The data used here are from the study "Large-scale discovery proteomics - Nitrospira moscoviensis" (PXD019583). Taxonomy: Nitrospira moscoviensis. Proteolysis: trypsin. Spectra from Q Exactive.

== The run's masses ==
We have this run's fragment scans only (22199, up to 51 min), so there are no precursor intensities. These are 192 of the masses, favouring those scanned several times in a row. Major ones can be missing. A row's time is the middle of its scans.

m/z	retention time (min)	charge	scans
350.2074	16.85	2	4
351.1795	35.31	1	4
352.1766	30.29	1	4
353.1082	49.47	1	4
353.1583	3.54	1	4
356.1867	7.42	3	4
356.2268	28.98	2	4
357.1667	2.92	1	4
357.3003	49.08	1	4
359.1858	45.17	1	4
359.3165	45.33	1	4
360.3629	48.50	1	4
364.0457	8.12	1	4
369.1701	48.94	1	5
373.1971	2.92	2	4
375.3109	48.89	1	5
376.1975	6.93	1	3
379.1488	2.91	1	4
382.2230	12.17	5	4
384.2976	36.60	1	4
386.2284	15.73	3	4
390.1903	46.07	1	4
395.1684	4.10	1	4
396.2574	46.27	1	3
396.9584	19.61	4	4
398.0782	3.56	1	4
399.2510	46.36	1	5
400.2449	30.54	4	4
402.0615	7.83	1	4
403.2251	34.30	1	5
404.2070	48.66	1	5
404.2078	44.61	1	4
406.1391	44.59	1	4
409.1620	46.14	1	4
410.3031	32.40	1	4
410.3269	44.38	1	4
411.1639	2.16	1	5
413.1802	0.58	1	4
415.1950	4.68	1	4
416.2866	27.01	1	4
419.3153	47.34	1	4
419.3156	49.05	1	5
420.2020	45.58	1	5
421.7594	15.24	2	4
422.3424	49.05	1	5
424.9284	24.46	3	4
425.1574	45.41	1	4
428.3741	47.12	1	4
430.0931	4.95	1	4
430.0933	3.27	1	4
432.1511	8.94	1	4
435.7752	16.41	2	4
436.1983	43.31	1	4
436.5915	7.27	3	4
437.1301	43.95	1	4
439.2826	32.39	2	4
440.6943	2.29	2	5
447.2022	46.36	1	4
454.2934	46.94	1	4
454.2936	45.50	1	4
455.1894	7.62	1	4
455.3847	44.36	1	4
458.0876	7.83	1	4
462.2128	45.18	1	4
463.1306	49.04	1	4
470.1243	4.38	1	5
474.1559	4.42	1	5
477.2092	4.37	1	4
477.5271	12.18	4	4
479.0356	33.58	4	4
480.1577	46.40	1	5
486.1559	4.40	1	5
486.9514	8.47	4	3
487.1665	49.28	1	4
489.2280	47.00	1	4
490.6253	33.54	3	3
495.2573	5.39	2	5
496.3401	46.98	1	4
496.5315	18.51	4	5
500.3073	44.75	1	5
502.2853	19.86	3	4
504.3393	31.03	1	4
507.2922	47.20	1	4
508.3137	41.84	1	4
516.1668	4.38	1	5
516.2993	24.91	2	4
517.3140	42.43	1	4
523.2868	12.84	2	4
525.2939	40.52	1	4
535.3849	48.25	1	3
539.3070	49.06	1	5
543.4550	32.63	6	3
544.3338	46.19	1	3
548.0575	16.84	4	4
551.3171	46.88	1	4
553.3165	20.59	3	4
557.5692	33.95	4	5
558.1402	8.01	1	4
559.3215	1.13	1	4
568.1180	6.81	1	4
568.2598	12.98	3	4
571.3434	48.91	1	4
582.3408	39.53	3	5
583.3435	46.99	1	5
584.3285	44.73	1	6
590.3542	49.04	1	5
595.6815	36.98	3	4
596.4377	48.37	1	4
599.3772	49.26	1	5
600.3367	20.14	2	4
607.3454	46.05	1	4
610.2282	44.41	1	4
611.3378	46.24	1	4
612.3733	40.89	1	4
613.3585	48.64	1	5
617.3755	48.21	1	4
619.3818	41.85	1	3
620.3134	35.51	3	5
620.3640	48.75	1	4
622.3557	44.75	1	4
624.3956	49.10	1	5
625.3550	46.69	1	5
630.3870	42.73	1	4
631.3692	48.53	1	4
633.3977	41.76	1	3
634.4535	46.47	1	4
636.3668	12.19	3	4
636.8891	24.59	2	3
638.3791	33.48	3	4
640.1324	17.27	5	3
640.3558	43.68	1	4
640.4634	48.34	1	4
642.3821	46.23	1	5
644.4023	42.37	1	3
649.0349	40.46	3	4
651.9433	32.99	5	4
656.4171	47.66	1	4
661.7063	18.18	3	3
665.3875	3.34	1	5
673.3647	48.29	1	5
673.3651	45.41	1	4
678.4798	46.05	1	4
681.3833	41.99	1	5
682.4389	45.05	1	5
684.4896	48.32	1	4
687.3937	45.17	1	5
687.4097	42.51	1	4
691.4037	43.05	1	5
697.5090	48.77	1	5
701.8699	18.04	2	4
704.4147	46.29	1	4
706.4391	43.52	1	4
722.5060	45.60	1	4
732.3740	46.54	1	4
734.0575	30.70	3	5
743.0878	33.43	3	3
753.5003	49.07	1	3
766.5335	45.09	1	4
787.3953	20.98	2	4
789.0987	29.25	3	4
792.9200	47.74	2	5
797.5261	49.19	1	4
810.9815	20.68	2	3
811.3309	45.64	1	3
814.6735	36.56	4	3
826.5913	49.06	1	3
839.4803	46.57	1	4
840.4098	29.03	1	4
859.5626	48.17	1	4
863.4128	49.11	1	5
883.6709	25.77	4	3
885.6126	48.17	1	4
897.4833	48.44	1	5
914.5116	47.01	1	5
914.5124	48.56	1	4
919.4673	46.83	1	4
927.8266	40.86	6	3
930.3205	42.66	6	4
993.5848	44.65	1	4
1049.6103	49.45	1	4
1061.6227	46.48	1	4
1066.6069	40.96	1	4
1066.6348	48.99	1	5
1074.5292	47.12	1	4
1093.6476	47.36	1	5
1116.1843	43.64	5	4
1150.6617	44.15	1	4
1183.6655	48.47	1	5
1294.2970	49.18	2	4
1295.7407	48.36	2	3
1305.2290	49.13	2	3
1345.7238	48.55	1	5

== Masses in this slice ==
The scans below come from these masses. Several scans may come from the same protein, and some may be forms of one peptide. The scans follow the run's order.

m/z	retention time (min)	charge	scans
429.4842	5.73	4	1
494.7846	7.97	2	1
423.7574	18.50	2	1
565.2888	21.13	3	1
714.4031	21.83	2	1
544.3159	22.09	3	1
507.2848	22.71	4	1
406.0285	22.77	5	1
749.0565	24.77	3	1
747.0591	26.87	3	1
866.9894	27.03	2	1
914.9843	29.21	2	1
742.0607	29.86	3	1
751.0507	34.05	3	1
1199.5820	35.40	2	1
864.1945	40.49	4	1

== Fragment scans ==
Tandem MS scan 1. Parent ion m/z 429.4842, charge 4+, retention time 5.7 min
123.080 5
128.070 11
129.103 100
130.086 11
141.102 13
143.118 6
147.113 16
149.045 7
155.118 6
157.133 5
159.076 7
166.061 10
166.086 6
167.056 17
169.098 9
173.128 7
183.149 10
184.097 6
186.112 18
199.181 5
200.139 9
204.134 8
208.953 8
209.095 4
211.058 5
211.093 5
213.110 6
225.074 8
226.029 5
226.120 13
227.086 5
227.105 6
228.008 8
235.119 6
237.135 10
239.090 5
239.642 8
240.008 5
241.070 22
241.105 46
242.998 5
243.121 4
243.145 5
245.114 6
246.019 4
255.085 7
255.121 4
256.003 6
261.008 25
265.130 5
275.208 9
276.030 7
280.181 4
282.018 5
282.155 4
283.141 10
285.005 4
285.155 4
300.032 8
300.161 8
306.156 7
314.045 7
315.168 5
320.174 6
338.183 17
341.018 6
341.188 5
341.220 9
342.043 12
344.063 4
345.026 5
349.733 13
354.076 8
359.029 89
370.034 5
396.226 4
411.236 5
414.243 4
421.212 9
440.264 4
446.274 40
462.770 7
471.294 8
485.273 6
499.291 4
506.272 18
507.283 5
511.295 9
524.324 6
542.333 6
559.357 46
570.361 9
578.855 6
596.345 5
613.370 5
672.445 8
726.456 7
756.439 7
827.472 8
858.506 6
Top hit: unknown

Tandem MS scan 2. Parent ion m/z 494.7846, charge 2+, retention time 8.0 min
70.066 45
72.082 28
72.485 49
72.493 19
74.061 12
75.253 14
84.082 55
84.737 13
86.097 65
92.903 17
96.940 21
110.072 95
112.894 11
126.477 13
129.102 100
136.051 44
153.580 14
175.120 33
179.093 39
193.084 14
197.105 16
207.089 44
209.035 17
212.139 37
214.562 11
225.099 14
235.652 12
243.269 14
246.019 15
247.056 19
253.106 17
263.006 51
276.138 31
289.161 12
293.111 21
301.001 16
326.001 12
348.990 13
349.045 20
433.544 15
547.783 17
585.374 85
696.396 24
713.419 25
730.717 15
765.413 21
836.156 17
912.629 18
Top hit: M[+15.9949]KQPVTLR
Certainty: 0.90
Protein: Putative General secretion pathway protein D (NITMOv2_3369, A0A0K2GFN2)
Fragment assignments: 175.120 y1; 585.374 y5; 713.419 y6; 276.138 b2; 696.396 y6-NH3; 212.139 b2-CH4SO; 70.066 immonium P; 72.082 immonium V; 74.061 immonium T; 84.082 immonium K-NH3; 86.097 immonium L/I

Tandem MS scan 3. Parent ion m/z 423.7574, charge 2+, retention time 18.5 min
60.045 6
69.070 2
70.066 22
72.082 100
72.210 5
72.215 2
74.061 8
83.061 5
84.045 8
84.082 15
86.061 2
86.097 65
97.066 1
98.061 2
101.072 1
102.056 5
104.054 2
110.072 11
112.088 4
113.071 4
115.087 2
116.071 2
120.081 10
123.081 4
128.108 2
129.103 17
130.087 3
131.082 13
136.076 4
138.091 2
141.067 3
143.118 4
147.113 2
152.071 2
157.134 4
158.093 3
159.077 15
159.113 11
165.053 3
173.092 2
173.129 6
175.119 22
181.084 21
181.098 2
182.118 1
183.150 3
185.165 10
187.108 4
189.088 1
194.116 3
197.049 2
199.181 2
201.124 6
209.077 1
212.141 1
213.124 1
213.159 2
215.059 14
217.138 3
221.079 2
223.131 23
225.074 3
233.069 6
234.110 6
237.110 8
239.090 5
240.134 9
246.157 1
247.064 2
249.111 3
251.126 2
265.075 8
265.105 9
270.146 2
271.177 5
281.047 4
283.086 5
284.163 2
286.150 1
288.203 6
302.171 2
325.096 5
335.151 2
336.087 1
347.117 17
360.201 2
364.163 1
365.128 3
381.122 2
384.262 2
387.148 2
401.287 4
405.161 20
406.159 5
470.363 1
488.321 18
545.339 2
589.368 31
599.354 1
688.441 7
Top hit: ASVTSLLR
Certainty: 0.99
Protein: Isoaspartyl peptidase (iaaA, A0A0K2GJH6)
Fragment assignments: 175.119 y1; 288.203 y2; 401.287 y3; 488.321 y4; 589.368 y5; 688.441 y6; 159.077 b2; 158.093 y1-NH3; 271.177 y2-NH3; 384.262 y3-NH3; 141.067 b2-H2O; 240.134 b3-H2O; 131.082 a2; 159.113 internal SV-CO; 173.129 internal VT-CO; 187.108 internal SV; 189.088 internal TS; 201.124 internal VT; 284.163 internal TSL-H2O; 302.171 internal TSL; 60.045 immonium S; 72.082 immonium V; 74.061 immonium T; 86.097 immonium L/I; 112.088 immonium R-NH3

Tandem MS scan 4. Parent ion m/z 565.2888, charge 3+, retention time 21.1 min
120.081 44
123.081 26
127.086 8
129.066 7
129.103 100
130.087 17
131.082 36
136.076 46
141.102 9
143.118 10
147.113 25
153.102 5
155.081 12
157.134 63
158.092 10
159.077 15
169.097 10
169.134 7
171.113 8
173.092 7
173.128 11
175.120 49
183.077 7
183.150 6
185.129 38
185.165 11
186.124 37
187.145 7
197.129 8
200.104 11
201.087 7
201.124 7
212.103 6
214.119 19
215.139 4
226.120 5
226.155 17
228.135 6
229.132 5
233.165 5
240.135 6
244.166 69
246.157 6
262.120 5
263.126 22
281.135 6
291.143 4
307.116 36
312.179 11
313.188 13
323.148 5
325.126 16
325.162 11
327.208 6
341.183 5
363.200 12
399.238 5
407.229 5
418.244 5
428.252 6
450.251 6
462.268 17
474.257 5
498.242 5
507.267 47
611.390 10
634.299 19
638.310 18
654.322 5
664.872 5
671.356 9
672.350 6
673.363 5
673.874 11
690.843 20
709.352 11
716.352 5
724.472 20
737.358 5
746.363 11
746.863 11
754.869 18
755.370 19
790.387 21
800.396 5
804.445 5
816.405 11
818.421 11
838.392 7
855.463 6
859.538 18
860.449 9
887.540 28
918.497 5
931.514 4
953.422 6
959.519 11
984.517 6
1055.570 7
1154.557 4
Top hit: LAQLGRTDEAMGGFAR isolated at M+1
Certainty: 0.99
Protein: Putative General secretion pathway protein D (NITMOv2_3369, A0A0K2GFN2)
Fragment assignments: 175.120 y1; 246.157 y2; 450.251 y4; 507.267 y5; 638.310 y6; 709.352 y7; 838.392 y8; 953.422 y9; 634.299 y12^2; 690.843 y13^2; 754.869 y14^2; 790.387 y15^2; 185.129 b2; 313.188 b3; 855.463 b8; 984.517 b9; 158.092 y1-NH3; 229.132 y2-NH3; 746.363 y14-NH3^2; 157.134 a2; 262.120 internal GGF; 120.081 immonium F; 746.863 y14-NH3^2 iso1; 755.370 y14^2 iso1

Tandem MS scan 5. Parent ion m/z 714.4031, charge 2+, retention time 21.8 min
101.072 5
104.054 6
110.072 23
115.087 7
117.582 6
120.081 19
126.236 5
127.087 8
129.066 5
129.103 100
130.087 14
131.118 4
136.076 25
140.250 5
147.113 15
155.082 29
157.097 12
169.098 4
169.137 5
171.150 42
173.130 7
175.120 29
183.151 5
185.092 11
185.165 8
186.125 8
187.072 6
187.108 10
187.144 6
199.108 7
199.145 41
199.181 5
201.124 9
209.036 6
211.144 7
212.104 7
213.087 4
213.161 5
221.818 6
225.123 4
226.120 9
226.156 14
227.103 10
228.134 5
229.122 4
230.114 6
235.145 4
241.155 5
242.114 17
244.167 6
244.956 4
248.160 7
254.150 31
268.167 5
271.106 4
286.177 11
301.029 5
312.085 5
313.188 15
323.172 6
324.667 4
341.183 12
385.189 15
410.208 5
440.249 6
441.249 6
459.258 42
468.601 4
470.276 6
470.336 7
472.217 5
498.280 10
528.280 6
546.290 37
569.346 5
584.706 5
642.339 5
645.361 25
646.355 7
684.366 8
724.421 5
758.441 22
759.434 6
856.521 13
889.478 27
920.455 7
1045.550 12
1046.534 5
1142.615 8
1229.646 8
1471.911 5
Top hit: VVSPGVMIVSPNTK
Certainty: 0.99
Protein: Putative General secretion pathway protein D (NITMOv2_3369, A0A0K2GFN2)
Fragment assignments: 147.113 y1; 248.160 y2; 459.258 y4; 546.290 y5; 645.361 y6; 758.441 y7; 889.478 y8; 1045.550 y10; 1142.615 y11; 1229.646 y12; 199.145 b2; 286.177 b3; 440.249 b5; 129.103 y1-H2O; 130.087 y1-NH3; 441.249 y4-H2O; 528.280 y5-H2O; 268.167 b3-H2O; 171.150 a2; 242.114 internal SPG; 254.150 internal PGV; 341.183 internal VSPG; 385.189 internal PGVM; 104.054 immonium M

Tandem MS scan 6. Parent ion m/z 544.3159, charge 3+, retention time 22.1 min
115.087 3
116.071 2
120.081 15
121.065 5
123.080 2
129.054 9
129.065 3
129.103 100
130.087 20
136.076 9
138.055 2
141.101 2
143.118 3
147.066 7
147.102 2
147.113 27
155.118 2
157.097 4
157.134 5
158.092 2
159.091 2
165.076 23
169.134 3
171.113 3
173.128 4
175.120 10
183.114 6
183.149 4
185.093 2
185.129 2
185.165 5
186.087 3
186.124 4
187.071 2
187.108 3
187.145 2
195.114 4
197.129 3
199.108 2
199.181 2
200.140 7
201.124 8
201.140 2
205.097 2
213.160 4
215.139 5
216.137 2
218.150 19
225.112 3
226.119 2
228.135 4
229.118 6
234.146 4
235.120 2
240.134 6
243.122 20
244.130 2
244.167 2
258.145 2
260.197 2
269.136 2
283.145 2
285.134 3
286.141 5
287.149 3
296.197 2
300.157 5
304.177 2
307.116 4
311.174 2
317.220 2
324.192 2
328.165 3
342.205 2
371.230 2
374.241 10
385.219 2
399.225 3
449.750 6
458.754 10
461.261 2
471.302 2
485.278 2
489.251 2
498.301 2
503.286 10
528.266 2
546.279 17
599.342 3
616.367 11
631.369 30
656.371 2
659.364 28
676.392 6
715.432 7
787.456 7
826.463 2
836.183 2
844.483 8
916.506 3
Top hit: FRNAGIKEVLEGVAK
Certainty: 0.99
Protein: Putative General secretion pathway protein D (NITMOv2_3369, A0A0K2GFN2)
Fragment assignments: 147.113 y1; 218.150 y2; 317.220 y3; 374.241 y4; 503.286 y5; 616.367 y6; 715.432 y7; 844.483 y8; 304.177 b2; 489.251 b4; 546.279 b5; 659.364 b6; 787.456 b7; 916.506 b8; 458.754 b8^2; 129.103 y1-H2O; 130.087 y1-NH3; 200.140 y2-H2O; 201.124 y2-NH3; 485.278 y5-H2O; 599.342 y6-NH3; 826.463 y8-H2O; 287.149 b2-NH3; 528.266 b5-H2O; 449.750 b8-H2O^2; 461.261 a4; 631.369 a6; 228.135 internal GVA; 286.141 internal EGV; 300.157 internal LEG; 324.192 internal EVL-H2O; 342.205 internal EVL; 371.230 internal IKE; 399.225 internal VLEG; 120.081 immonium F

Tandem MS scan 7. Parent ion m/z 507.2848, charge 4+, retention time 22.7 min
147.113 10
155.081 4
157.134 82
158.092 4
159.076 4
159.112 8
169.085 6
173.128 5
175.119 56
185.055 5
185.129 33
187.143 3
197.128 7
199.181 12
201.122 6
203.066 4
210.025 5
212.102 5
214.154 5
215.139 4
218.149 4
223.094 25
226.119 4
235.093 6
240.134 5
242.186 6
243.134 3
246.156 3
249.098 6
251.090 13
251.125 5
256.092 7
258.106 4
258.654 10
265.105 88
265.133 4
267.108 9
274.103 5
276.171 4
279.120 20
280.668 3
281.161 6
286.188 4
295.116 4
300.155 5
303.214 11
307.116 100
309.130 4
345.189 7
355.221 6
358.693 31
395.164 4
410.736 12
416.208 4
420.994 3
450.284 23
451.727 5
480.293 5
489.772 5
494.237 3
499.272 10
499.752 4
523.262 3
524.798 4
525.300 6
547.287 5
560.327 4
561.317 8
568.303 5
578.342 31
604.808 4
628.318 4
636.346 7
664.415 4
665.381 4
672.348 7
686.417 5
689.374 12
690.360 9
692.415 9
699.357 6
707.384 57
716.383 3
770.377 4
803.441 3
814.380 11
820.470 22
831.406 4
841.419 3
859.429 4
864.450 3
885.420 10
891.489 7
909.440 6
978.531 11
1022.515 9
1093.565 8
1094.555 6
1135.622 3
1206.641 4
Top hit: ALLKEHQIDSAIEQFKR
Certainty: 0.99
Protein: Putative General secretion pathway protein D (NITMOv2_3369, A0A0K2GFN2)
Fragment assignments: 175.119 y1; 303.214 y2; 450.284 y3; 578.342 y4; 707.384 y5; 978.531 y8; 489.772 y8^2; 1093.565 y9; 547.287 y9^2; 185.129 b2; 692.415 b6; 820.470 b7; 410.736 b7^2; 524.798 b9^2; 1135.622 b10; 568.303 b10^2; 1206.641 b11; 158.092 y1-NH3; 286.188 y2-NH3; 561.317 y4-NH3; 281.161 y4-NH3^2; 689.374 y5-H2O; 690.360 y5-NH3; 345.189 y5-H2O^2; 803.441 b7-NH3; 716.383 b13-NH3^2; 157.134 a2; 664.415 a6; 159.076 internal SA; 185.055 internal DS-H2O; 203.066 internal DS; 215.139 internal IE-CO; 242.186 internal LK; 243.134 internal IE; 249.098 internal EH-H2O; 256.092 internal DSA-H2O; 267.108 internal EH; 274.103 internal DSA; 276.171 internal FK; 494.237 internal HQID; 523.262 internal KEHQ

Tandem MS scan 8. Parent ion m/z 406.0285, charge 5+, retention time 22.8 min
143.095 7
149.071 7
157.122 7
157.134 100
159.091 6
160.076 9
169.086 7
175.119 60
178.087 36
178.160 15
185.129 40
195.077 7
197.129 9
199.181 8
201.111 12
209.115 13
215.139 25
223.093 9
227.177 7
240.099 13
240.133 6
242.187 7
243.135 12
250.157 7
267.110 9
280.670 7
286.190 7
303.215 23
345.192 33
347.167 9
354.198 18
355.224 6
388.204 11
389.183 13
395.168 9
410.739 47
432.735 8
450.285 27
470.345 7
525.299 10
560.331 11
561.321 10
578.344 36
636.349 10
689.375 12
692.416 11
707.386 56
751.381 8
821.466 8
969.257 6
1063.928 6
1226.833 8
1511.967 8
Same neutral mass as scan 7, at another charge and at about the same time. Recurring here: scan 7's b2, b6, b7^2, y1, y2, y3, y4 and y5.
Top hit: ALLKEHQIDSAIEQFKR
Certainty: 0.99
Protein: Putative General secretion pathway protein D (NITMOv2_3369, A0A0K2GFN2)
Fragment assignments: 175.119 y1; 303.215 y2; 450.285 y3; 578.344 y4; 707.386 y5; 354.198 y5^2; 185.129 b2; 692.416 b6; 410.739 b7^2; 286.190 y2-NH3; 560.331 y4-H2O; 561.321 y4-NH3; 689.375 y5-H2O; 345.192 y5-H2O^2; 157.134 a2; 199.181 internal LL-CO; 215.139 internal IE-CO; 227.177 internal LL; 242.187 internal LK; 243.135 internal IE; 267.110 internal EH; 395.168 internal EHQ

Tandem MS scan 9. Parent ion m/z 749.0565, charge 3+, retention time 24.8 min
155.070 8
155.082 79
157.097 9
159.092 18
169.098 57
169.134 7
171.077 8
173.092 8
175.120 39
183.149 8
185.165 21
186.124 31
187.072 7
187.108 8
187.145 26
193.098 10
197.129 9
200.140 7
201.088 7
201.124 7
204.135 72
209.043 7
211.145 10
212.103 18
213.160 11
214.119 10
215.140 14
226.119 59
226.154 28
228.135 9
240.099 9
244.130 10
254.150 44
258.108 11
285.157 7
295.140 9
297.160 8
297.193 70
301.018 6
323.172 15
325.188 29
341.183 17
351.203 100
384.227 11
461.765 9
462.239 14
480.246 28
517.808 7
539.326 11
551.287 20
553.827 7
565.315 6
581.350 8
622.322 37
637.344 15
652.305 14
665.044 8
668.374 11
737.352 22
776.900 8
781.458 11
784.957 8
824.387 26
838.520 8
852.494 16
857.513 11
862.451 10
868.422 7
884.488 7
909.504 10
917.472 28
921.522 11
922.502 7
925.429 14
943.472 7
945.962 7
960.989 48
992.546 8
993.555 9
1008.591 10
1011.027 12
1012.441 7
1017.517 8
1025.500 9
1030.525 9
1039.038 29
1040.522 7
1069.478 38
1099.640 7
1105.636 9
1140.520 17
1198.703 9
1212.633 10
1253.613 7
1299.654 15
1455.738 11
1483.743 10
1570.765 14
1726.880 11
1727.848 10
Top hit: APGVSPVRVELAGSTSDAAEFGK
Certainty: 0.99
Protein: Putative General secretion pathway protein D (NITMOv2_3369, A0A0K2GFN2)
Fragment assignments: 204.135 y2; 351.203 y3; 480.246 y4; 551.287 y5; 622.322 y6; 737.352 y7; 824.387 y8; 925.429 y9; 1069.478 y11; 1140.520 y12; 1253.613 y13; 917.472 y18^2; 960.989 y19^2; 1039.038 y21^2; 169.098 b2; 226.119 b3; 325.188 b4; 992.546 b10; 1105.636 b11; 186.124 y2-H2O; 187.108 y2-NH3; 462.239 y4-H2O; 1030.525 y21-NH3^2; 297.193 a4; 155.082 internal PG; 157.097 internal GV; 169.134 internal PV-CO; 173.092 internal AE-CO; 187.072 internal DA; 197.129 internal PV; 201.088 internal AE; 244.130 internal GVS; 254.150 internal PGV; 258.108 internal DAA; 341.183 internal PGVS; 993.555 b10 iso1

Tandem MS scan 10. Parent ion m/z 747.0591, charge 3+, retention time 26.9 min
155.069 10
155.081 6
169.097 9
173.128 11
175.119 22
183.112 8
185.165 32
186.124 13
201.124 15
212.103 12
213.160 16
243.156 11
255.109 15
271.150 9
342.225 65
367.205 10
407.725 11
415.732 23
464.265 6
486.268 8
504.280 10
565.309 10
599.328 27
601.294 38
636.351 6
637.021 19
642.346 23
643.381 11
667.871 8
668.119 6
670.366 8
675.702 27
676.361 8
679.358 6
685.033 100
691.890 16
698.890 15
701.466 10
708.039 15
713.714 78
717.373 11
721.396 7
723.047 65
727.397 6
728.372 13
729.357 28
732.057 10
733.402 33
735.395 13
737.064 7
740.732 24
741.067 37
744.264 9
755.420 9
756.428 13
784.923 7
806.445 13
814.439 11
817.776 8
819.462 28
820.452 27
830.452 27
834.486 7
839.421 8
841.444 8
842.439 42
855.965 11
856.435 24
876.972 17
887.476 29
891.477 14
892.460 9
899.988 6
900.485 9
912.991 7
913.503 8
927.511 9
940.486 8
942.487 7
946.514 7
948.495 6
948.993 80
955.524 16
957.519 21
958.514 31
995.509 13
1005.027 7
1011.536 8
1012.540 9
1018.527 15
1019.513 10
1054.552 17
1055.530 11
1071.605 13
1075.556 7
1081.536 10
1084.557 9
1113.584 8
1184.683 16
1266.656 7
Top hit: LVM[+15.9949]DETNHVLLAGPPATAFAR
Certainty: 0.99
Protein: Isoaspartyl peptidase (iaaA, A0A0K2GJH6)
Fragment assignments: 175.119 y1; 464.265 y4; 565.309 y5; 636.351 y6; 733.402 y7; 367.205 y7^2; 830.452 y8; 415.732 y8^2; 887.476 y9; 958.514 y10; 1071.605 y11; 1184.683 y12; 940.486 y18^2; 213.160 b2; 185.165 a2

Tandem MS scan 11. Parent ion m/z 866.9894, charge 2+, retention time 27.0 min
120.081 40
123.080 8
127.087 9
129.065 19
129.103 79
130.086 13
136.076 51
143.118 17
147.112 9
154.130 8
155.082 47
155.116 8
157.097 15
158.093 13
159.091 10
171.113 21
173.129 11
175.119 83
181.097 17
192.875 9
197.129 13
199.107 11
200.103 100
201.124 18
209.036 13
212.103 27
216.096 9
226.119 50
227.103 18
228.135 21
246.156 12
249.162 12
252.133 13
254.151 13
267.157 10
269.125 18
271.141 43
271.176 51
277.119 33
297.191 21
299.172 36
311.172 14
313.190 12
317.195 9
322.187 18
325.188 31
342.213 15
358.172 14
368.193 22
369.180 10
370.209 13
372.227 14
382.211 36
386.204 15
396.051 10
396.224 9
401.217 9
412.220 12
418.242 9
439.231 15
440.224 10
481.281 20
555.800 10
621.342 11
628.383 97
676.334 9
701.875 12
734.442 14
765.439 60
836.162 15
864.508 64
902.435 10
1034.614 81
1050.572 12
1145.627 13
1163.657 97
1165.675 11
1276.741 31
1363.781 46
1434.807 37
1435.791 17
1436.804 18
Top hit: AGAVASIEGIVHPITAAR
Certainty: 0.99
Protein: Isoaspartyl peptidase (iaaA, A0A0K2GJH6)
Fragment assignments: 175.119 y1; 246.156 y2; 317.195 y3; 418.242 y4; 628.383 y6; 765.439 y7; 864.508 y8; 1034.614 y10; 1163.657 y11; 1276.741 y12; 1363.781 y13; 1434.807 y14; 129.065 b2; 200.103 b3; 299.172 b4; 370.209 b5; 158.093 y1-NH3; 401.217 y4-NH3; 439.231 b6-H2O; 271.176 a4; 342.213 a5; 143.118 internal AV-CO; 171.113 internal AV; 173.129 internal SI-CO; 201.124 internal SI; 228.135 internal GAV

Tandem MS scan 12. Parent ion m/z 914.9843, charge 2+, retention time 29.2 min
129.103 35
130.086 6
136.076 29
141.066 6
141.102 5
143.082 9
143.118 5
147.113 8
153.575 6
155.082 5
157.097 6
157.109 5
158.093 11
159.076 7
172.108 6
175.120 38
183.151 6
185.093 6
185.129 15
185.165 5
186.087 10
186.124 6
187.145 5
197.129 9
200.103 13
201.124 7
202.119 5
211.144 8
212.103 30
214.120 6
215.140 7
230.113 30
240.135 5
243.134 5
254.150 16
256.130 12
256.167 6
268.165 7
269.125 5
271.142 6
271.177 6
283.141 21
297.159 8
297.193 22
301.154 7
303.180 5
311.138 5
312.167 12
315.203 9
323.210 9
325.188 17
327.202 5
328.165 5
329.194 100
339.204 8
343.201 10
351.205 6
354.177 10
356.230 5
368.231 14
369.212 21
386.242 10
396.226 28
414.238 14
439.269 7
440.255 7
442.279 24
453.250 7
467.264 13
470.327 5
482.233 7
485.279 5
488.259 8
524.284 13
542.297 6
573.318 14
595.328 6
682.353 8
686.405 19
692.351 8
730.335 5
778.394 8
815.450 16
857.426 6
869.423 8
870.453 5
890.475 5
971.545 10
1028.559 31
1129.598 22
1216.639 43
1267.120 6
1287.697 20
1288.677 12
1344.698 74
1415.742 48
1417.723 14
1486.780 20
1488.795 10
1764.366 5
Top hit: AGTLAAGASTGGVELMLPGR
Certainty: 0.99
Protein: Isoaspartyl peptidase (iaaA, A0A0K2GJH6)
Fragment assignments: 175.120 y1; 329.194 y3; 442.279 y4; 573.318 y5; 686.405 y6; 815.450 y7; 971.545 y9; 1028.559 y10; 1129.598 y11; 1216.639 y12; 1287.697 y13; 1344.698 y14; 1415.742 y15; 1486.780 y16; 230.113 b3; 343.201 b4; 414.238 b5; 485.279 b6; 542.297 b7; 157.109 y1-H2O; 158.093 y1-NH3; 312.167 y3-NH3; 870.453 y19-H2O^2; 212.103 b3-H2O; 325.188 b4-H2O; 396.226 b5-H2O; 467.264 b6-H2O; 524.284 b7-H2O; 595.328 b8-H2O; 682.353 b9-H2O; 202.119 a3; 315.203 a4; 386.242 a5; 129.103 internal GV-CO; 141.066 internal GT-H2O; 143.082 internal AA; 155.082 internal PG; 157.097 internal GV; 159.076 internal GT; 183.151 internal LP-CO; 185.129 internal LA; 187.145 internal TL-CO; 197.129 internal TL-H2O; 200.103 internal AAG; 211.144 internal LP; 214.120 internal GGV; 215.140 internal TL; 243.134 internal EL; 256.167 internal LAA; 268.165 internal LPG; 271.142 internal AAGA

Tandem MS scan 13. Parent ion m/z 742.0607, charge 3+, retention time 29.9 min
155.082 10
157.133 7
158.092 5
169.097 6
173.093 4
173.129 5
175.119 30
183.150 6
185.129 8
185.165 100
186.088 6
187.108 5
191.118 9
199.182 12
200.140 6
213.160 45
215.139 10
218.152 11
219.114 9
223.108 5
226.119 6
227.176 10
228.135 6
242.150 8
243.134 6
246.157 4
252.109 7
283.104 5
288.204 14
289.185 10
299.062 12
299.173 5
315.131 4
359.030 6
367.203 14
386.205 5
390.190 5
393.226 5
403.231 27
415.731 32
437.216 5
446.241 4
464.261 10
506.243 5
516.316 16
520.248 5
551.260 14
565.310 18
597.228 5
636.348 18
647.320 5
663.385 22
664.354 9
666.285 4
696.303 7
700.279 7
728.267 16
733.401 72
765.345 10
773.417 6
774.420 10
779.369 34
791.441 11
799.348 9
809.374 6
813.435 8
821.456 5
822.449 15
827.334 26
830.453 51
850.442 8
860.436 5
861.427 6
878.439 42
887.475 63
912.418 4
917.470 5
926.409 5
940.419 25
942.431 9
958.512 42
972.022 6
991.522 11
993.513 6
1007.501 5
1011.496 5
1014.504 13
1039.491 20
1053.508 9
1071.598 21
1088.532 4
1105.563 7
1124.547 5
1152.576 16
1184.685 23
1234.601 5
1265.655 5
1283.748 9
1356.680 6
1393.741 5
Top hit: LVMDETNHVLLAGPPATAFAR isolated at M+1
Certainty: 0.99
Protein: Isoaspartyl peptidase (iaaA, A0A0K2GJH6)
Fragment assignments: 175.119 y1; 246.157 y2; 393.226 y3; 464.261 y4; 565.310 y5; 636.348 y6; 733.401 y7; 367.203 y7^2; 830.453 y8; 415.731 y8^2; 887.475 y9; 958.512 y10; 1071.598 y11; 1184.685 y12; 1283.748 y13; 213.160 b2; 940.419 b8; 1039.491 b9; 520.248 b9^2; 1152.576 b10; 1265.655 b11; 158.092 y1-NH3; 813.435 y8-NH3; 185.165 a2; 1011.496 a9; 155.082 internal GP; 157.133 internal LA-CO; 169.097 internal PA; 173.093 internal AT; 185.129 internal LA; 191.118 internal AF-CO; 199.182 internal LL-CO; 219.114 internal AF; 226.119 internal AGP; 227.176 internal LL; 242.150 internal LAG; 252.109 internal NH

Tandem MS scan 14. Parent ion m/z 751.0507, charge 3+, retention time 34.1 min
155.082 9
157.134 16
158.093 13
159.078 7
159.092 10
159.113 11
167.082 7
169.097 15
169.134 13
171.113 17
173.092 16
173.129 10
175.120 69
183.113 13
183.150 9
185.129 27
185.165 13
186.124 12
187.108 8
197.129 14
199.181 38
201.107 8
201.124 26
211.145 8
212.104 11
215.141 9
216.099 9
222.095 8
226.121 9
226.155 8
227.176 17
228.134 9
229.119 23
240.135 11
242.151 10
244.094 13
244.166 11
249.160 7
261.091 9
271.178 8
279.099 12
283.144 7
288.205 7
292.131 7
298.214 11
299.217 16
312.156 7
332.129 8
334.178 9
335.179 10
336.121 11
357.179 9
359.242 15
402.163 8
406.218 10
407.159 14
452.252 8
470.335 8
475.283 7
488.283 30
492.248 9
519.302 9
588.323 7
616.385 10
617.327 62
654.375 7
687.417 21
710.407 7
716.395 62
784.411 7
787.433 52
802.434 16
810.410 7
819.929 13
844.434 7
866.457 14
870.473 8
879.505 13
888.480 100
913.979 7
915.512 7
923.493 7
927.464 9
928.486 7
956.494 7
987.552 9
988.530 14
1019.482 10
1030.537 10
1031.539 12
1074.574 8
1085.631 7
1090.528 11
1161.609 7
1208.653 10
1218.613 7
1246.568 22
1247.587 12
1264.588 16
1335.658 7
Top hit: AGYDLLDRDASSVTAVEEAIR
Certainty: 0.99
Protein: Isoaspartyl peptidase (iaaA, A0A0K2GJH6)
Fragment assignments: 175.120 y1; 288.205 y2; 359.242 y3; 488.283 y4; 617.327 y5; 716.395 y6; 787.433 y7; 888.480 y8; 987.552 y9; 1074.574 y10; 1161.609 y11; 866.457 y16^2; 292.131 b3; 407.159 b4; 1019.482 b9; 1090.528 b10; 1264.588 b12; 158.093 y1-NH3; 271.178 y2-NH3; 870.473 y8-H2O; 913.979 y17-H2O^2; 1246.568 b12-H2O; 336.121 internal GYD

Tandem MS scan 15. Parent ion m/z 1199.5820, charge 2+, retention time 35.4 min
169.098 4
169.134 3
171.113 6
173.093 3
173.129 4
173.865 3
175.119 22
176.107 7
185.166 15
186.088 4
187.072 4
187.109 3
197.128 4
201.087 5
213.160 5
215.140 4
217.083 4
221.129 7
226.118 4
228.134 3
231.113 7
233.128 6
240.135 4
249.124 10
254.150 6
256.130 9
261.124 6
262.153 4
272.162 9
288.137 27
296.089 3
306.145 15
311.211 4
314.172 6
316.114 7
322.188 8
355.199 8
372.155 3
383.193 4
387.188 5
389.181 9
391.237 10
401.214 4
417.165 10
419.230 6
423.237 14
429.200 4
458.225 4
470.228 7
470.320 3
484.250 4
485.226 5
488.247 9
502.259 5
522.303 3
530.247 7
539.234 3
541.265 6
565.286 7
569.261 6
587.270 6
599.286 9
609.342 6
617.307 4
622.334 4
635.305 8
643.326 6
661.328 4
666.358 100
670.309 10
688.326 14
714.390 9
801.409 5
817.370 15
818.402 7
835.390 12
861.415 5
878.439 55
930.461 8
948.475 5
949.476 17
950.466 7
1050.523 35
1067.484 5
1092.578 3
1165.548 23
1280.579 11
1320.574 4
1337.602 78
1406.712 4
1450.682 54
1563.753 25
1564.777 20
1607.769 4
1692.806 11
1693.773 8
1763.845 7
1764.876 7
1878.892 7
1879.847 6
Top hit: FTGLTDAEILGDDTAPDGSVTFR
Certainty: 0.99
Protein: Putative General secretion pathway protein D (NITMOv2_3369, A0A0K2GFN2)
Fragment assignments: 175.119 y1; 322.188 y2; 423.237 y3; 522.303 y4; 609.342 y5; 666.358 y6; 878.439 y8; 949.476 y9; 1050.523 y10; 1165.548 y11; 1280.579 y12; 1337.602 y13; 1450.682 y14; 1692.806 y16; 1763.845 y17; 1878.892 y18; 249.124 b2; 306.145 b3; 419.230 b4; 635.305 b6; 835.390 b8; 948.475 b9; 861.415 y8-NH3; 1320.574 y13-NH3; 231.113 b2-H2O; 288.137 b3-H2O; 688.326 b7-H2O; 817.370 b8-H2O; 930.461 b9-H2O; 221.129 a2; 391.237 a4; 169.098 internal AP; 171.113 internal GL; 173.093 internal TA; 187.072 internal DA; 187.109 internal SV; 197.128 internal LT-H2O; 201.087 internal AE; 215.140 internal LT; 217.083 internal TD; 254.150 internal TGL-H2O; 272.162 internal TGL; 314.172 internal AEI; 316.114 internal DAE; 387.188 internal GLTD; 417.165 internal TDAE; 429.200 internal DAEI

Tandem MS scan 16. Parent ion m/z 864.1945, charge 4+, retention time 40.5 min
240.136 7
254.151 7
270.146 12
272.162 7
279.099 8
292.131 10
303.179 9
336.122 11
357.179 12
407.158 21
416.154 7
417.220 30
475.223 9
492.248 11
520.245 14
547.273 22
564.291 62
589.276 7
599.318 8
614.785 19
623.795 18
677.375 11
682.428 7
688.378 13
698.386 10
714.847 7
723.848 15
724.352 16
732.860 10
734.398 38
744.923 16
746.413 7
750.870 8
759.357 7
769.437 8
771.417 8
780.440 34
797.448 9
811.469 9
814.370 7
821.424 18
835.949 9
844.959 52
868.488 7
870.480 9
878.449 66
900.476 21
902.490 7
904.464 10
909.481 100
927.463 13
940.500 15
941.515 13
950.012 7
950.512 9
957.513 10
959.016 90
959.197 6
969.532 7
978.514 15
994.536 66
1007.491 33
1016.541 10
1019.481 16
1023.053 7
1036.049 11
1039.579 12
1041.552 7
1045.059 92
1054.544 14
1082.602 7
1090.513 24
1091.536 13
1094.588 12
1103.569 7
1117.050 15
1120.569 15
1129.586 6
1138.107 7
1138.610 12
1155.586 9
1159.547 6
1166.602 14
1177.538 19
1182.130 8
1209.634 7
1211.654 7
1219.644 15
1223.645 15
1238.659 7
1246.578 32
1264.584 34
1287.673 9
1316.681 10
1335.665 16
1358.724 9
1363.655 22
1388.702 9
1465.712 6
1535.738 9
Top hit: AGYDLLDRDASSVTAVEEAIRVLEGSGLFNAGR isolated at M+2
Certainty: 0.99
Protein: Isoaspartyl peptidase (iaaA, A0A0K2GJH6)
Fragment assignments: 303.179 y3; 417.220 y4; 564.291 y5; 677.375 y6; 734.398 y7; 821.424 y8; 878.449 y9; 1007.491 y10; 1120.569 y11; 1219.644 y12; 688.378 y13^2; 744.923 y14^2; 780.440 y15^2; 844.959 y16^2; 909.481 y17^2; 959.016 y18^2; 994.536 y19^2; 1045.059 y20^2; 1094.588 y21^2; 1138.107 y22^2; 292.131 b3; 407.158 b4; 520.245 b5; 904.464 b8; 1019.481 b9; 1090.513 b10; 1177.538 b11; 589.276 b11^2; 1264.584 b12; 1363.655 b13; 732.860 b14^2; 1535.738 b15; 1117.050 b21^2; 1166.602 b22^2; 1287.673 b24^2; 1358.724 y13-NH3; 835.949 y16-H2O^2; 900.476 y17-H2O^2; 950.012 y18-H2O^2; 950.512 y18-NH3^2; 1036.049 y20-H2O^2; 1129.586 y22-NH3^2; 1159.547 b11-H2O; 1246.578 b12-H2O; 623.795 b12-H2O^2; 723.848 b14-H2O^2; 492.248 a5; 1335.665 a13; 254.151 internal VTA-H2O; 272.162 internal VTA; 279.099 internal YD; 336.122 internal GYD; 724.352 b14-H2O^2 iso1; 1138.610 y22^2 iso1

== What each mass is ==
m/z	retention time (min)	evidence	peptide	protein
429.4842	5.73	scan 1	unlabelled	-
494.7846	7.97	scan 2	M[+15.9949]KQPVTLR	Putative General secretion pathway protein D (A0A0K2GFN2)
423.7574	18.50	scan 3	ASVTSLLR	iaaA
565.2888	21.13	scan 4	LAQLGRTDEAMGGFAR isolated at M+1	Putative General secretion pathway protein D (A0A0K2GFN2)
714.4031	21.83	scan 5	VVSPGVMIVSPNTK	Putative General secretion pathway protein D (A0A0K2GFN2)
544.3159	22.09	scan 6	FRNAGIKEVLEGVAK	Putative General secretion pathway protein D (A0A0K2GFN2)
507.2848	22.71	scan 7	ALLKEHQIDSAIEQFKR	Putative General secretion pathway protein D (A0A0K2GFN2)
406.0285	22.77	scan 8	ALLKEHQIDSAIEQFKR	Putative General secretion pathway protein D (A0A0K2GFN2)
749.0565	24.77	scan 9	APGVSPVRVELAGSTSDAAEFGK	Putative General secretion pathway protein D (A0A0K2GFN2)
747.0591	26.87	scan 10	LVM[+15.9949]DETNHVLLAGPPATAFAR	iaaA
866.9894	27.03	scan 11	AGAVASIEGIVHPITAAR	iaaA
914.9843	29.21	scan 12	AGTLAAGASTGGVELMLPGR	iaaA
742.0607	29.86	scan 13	LVMDETNHVLLAGPPATAFAR isolated at M+1	iaaA
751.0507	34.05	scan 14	AGYDLLDRDASSVTAVEEAIR	iaaA
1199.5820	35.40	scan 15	FTGLTDAEILGDDTAPDGSVTFR	Putative General secretion pathway protein D (A0A0K2GFN2)
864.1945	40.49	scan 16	AGYDLLDRDASSVTAVEEAIRVLEGSGLFNAGR isolated at M+2	iaaA

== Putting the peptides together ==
- Scans 2, 4, 5, 6, 7, 8, 9 and 15: 7 peptides of Putative General secretion pathway protein D (NITMOv2_3369, A0A0K2GFN2). These scans cover residues 89-105, 139-154, 185-207, 250-263, 700-722 and 742-764 of its 770 residues.
- Scans 3, 10, 11, 12, 13, 14 and 16: 6 peptides of Isoaspartyl peptidase (iaaA, A0A0K2GJH6). These scans cover residues 15-47, 71-109, 128-135 and 169-188 of its 293 residues.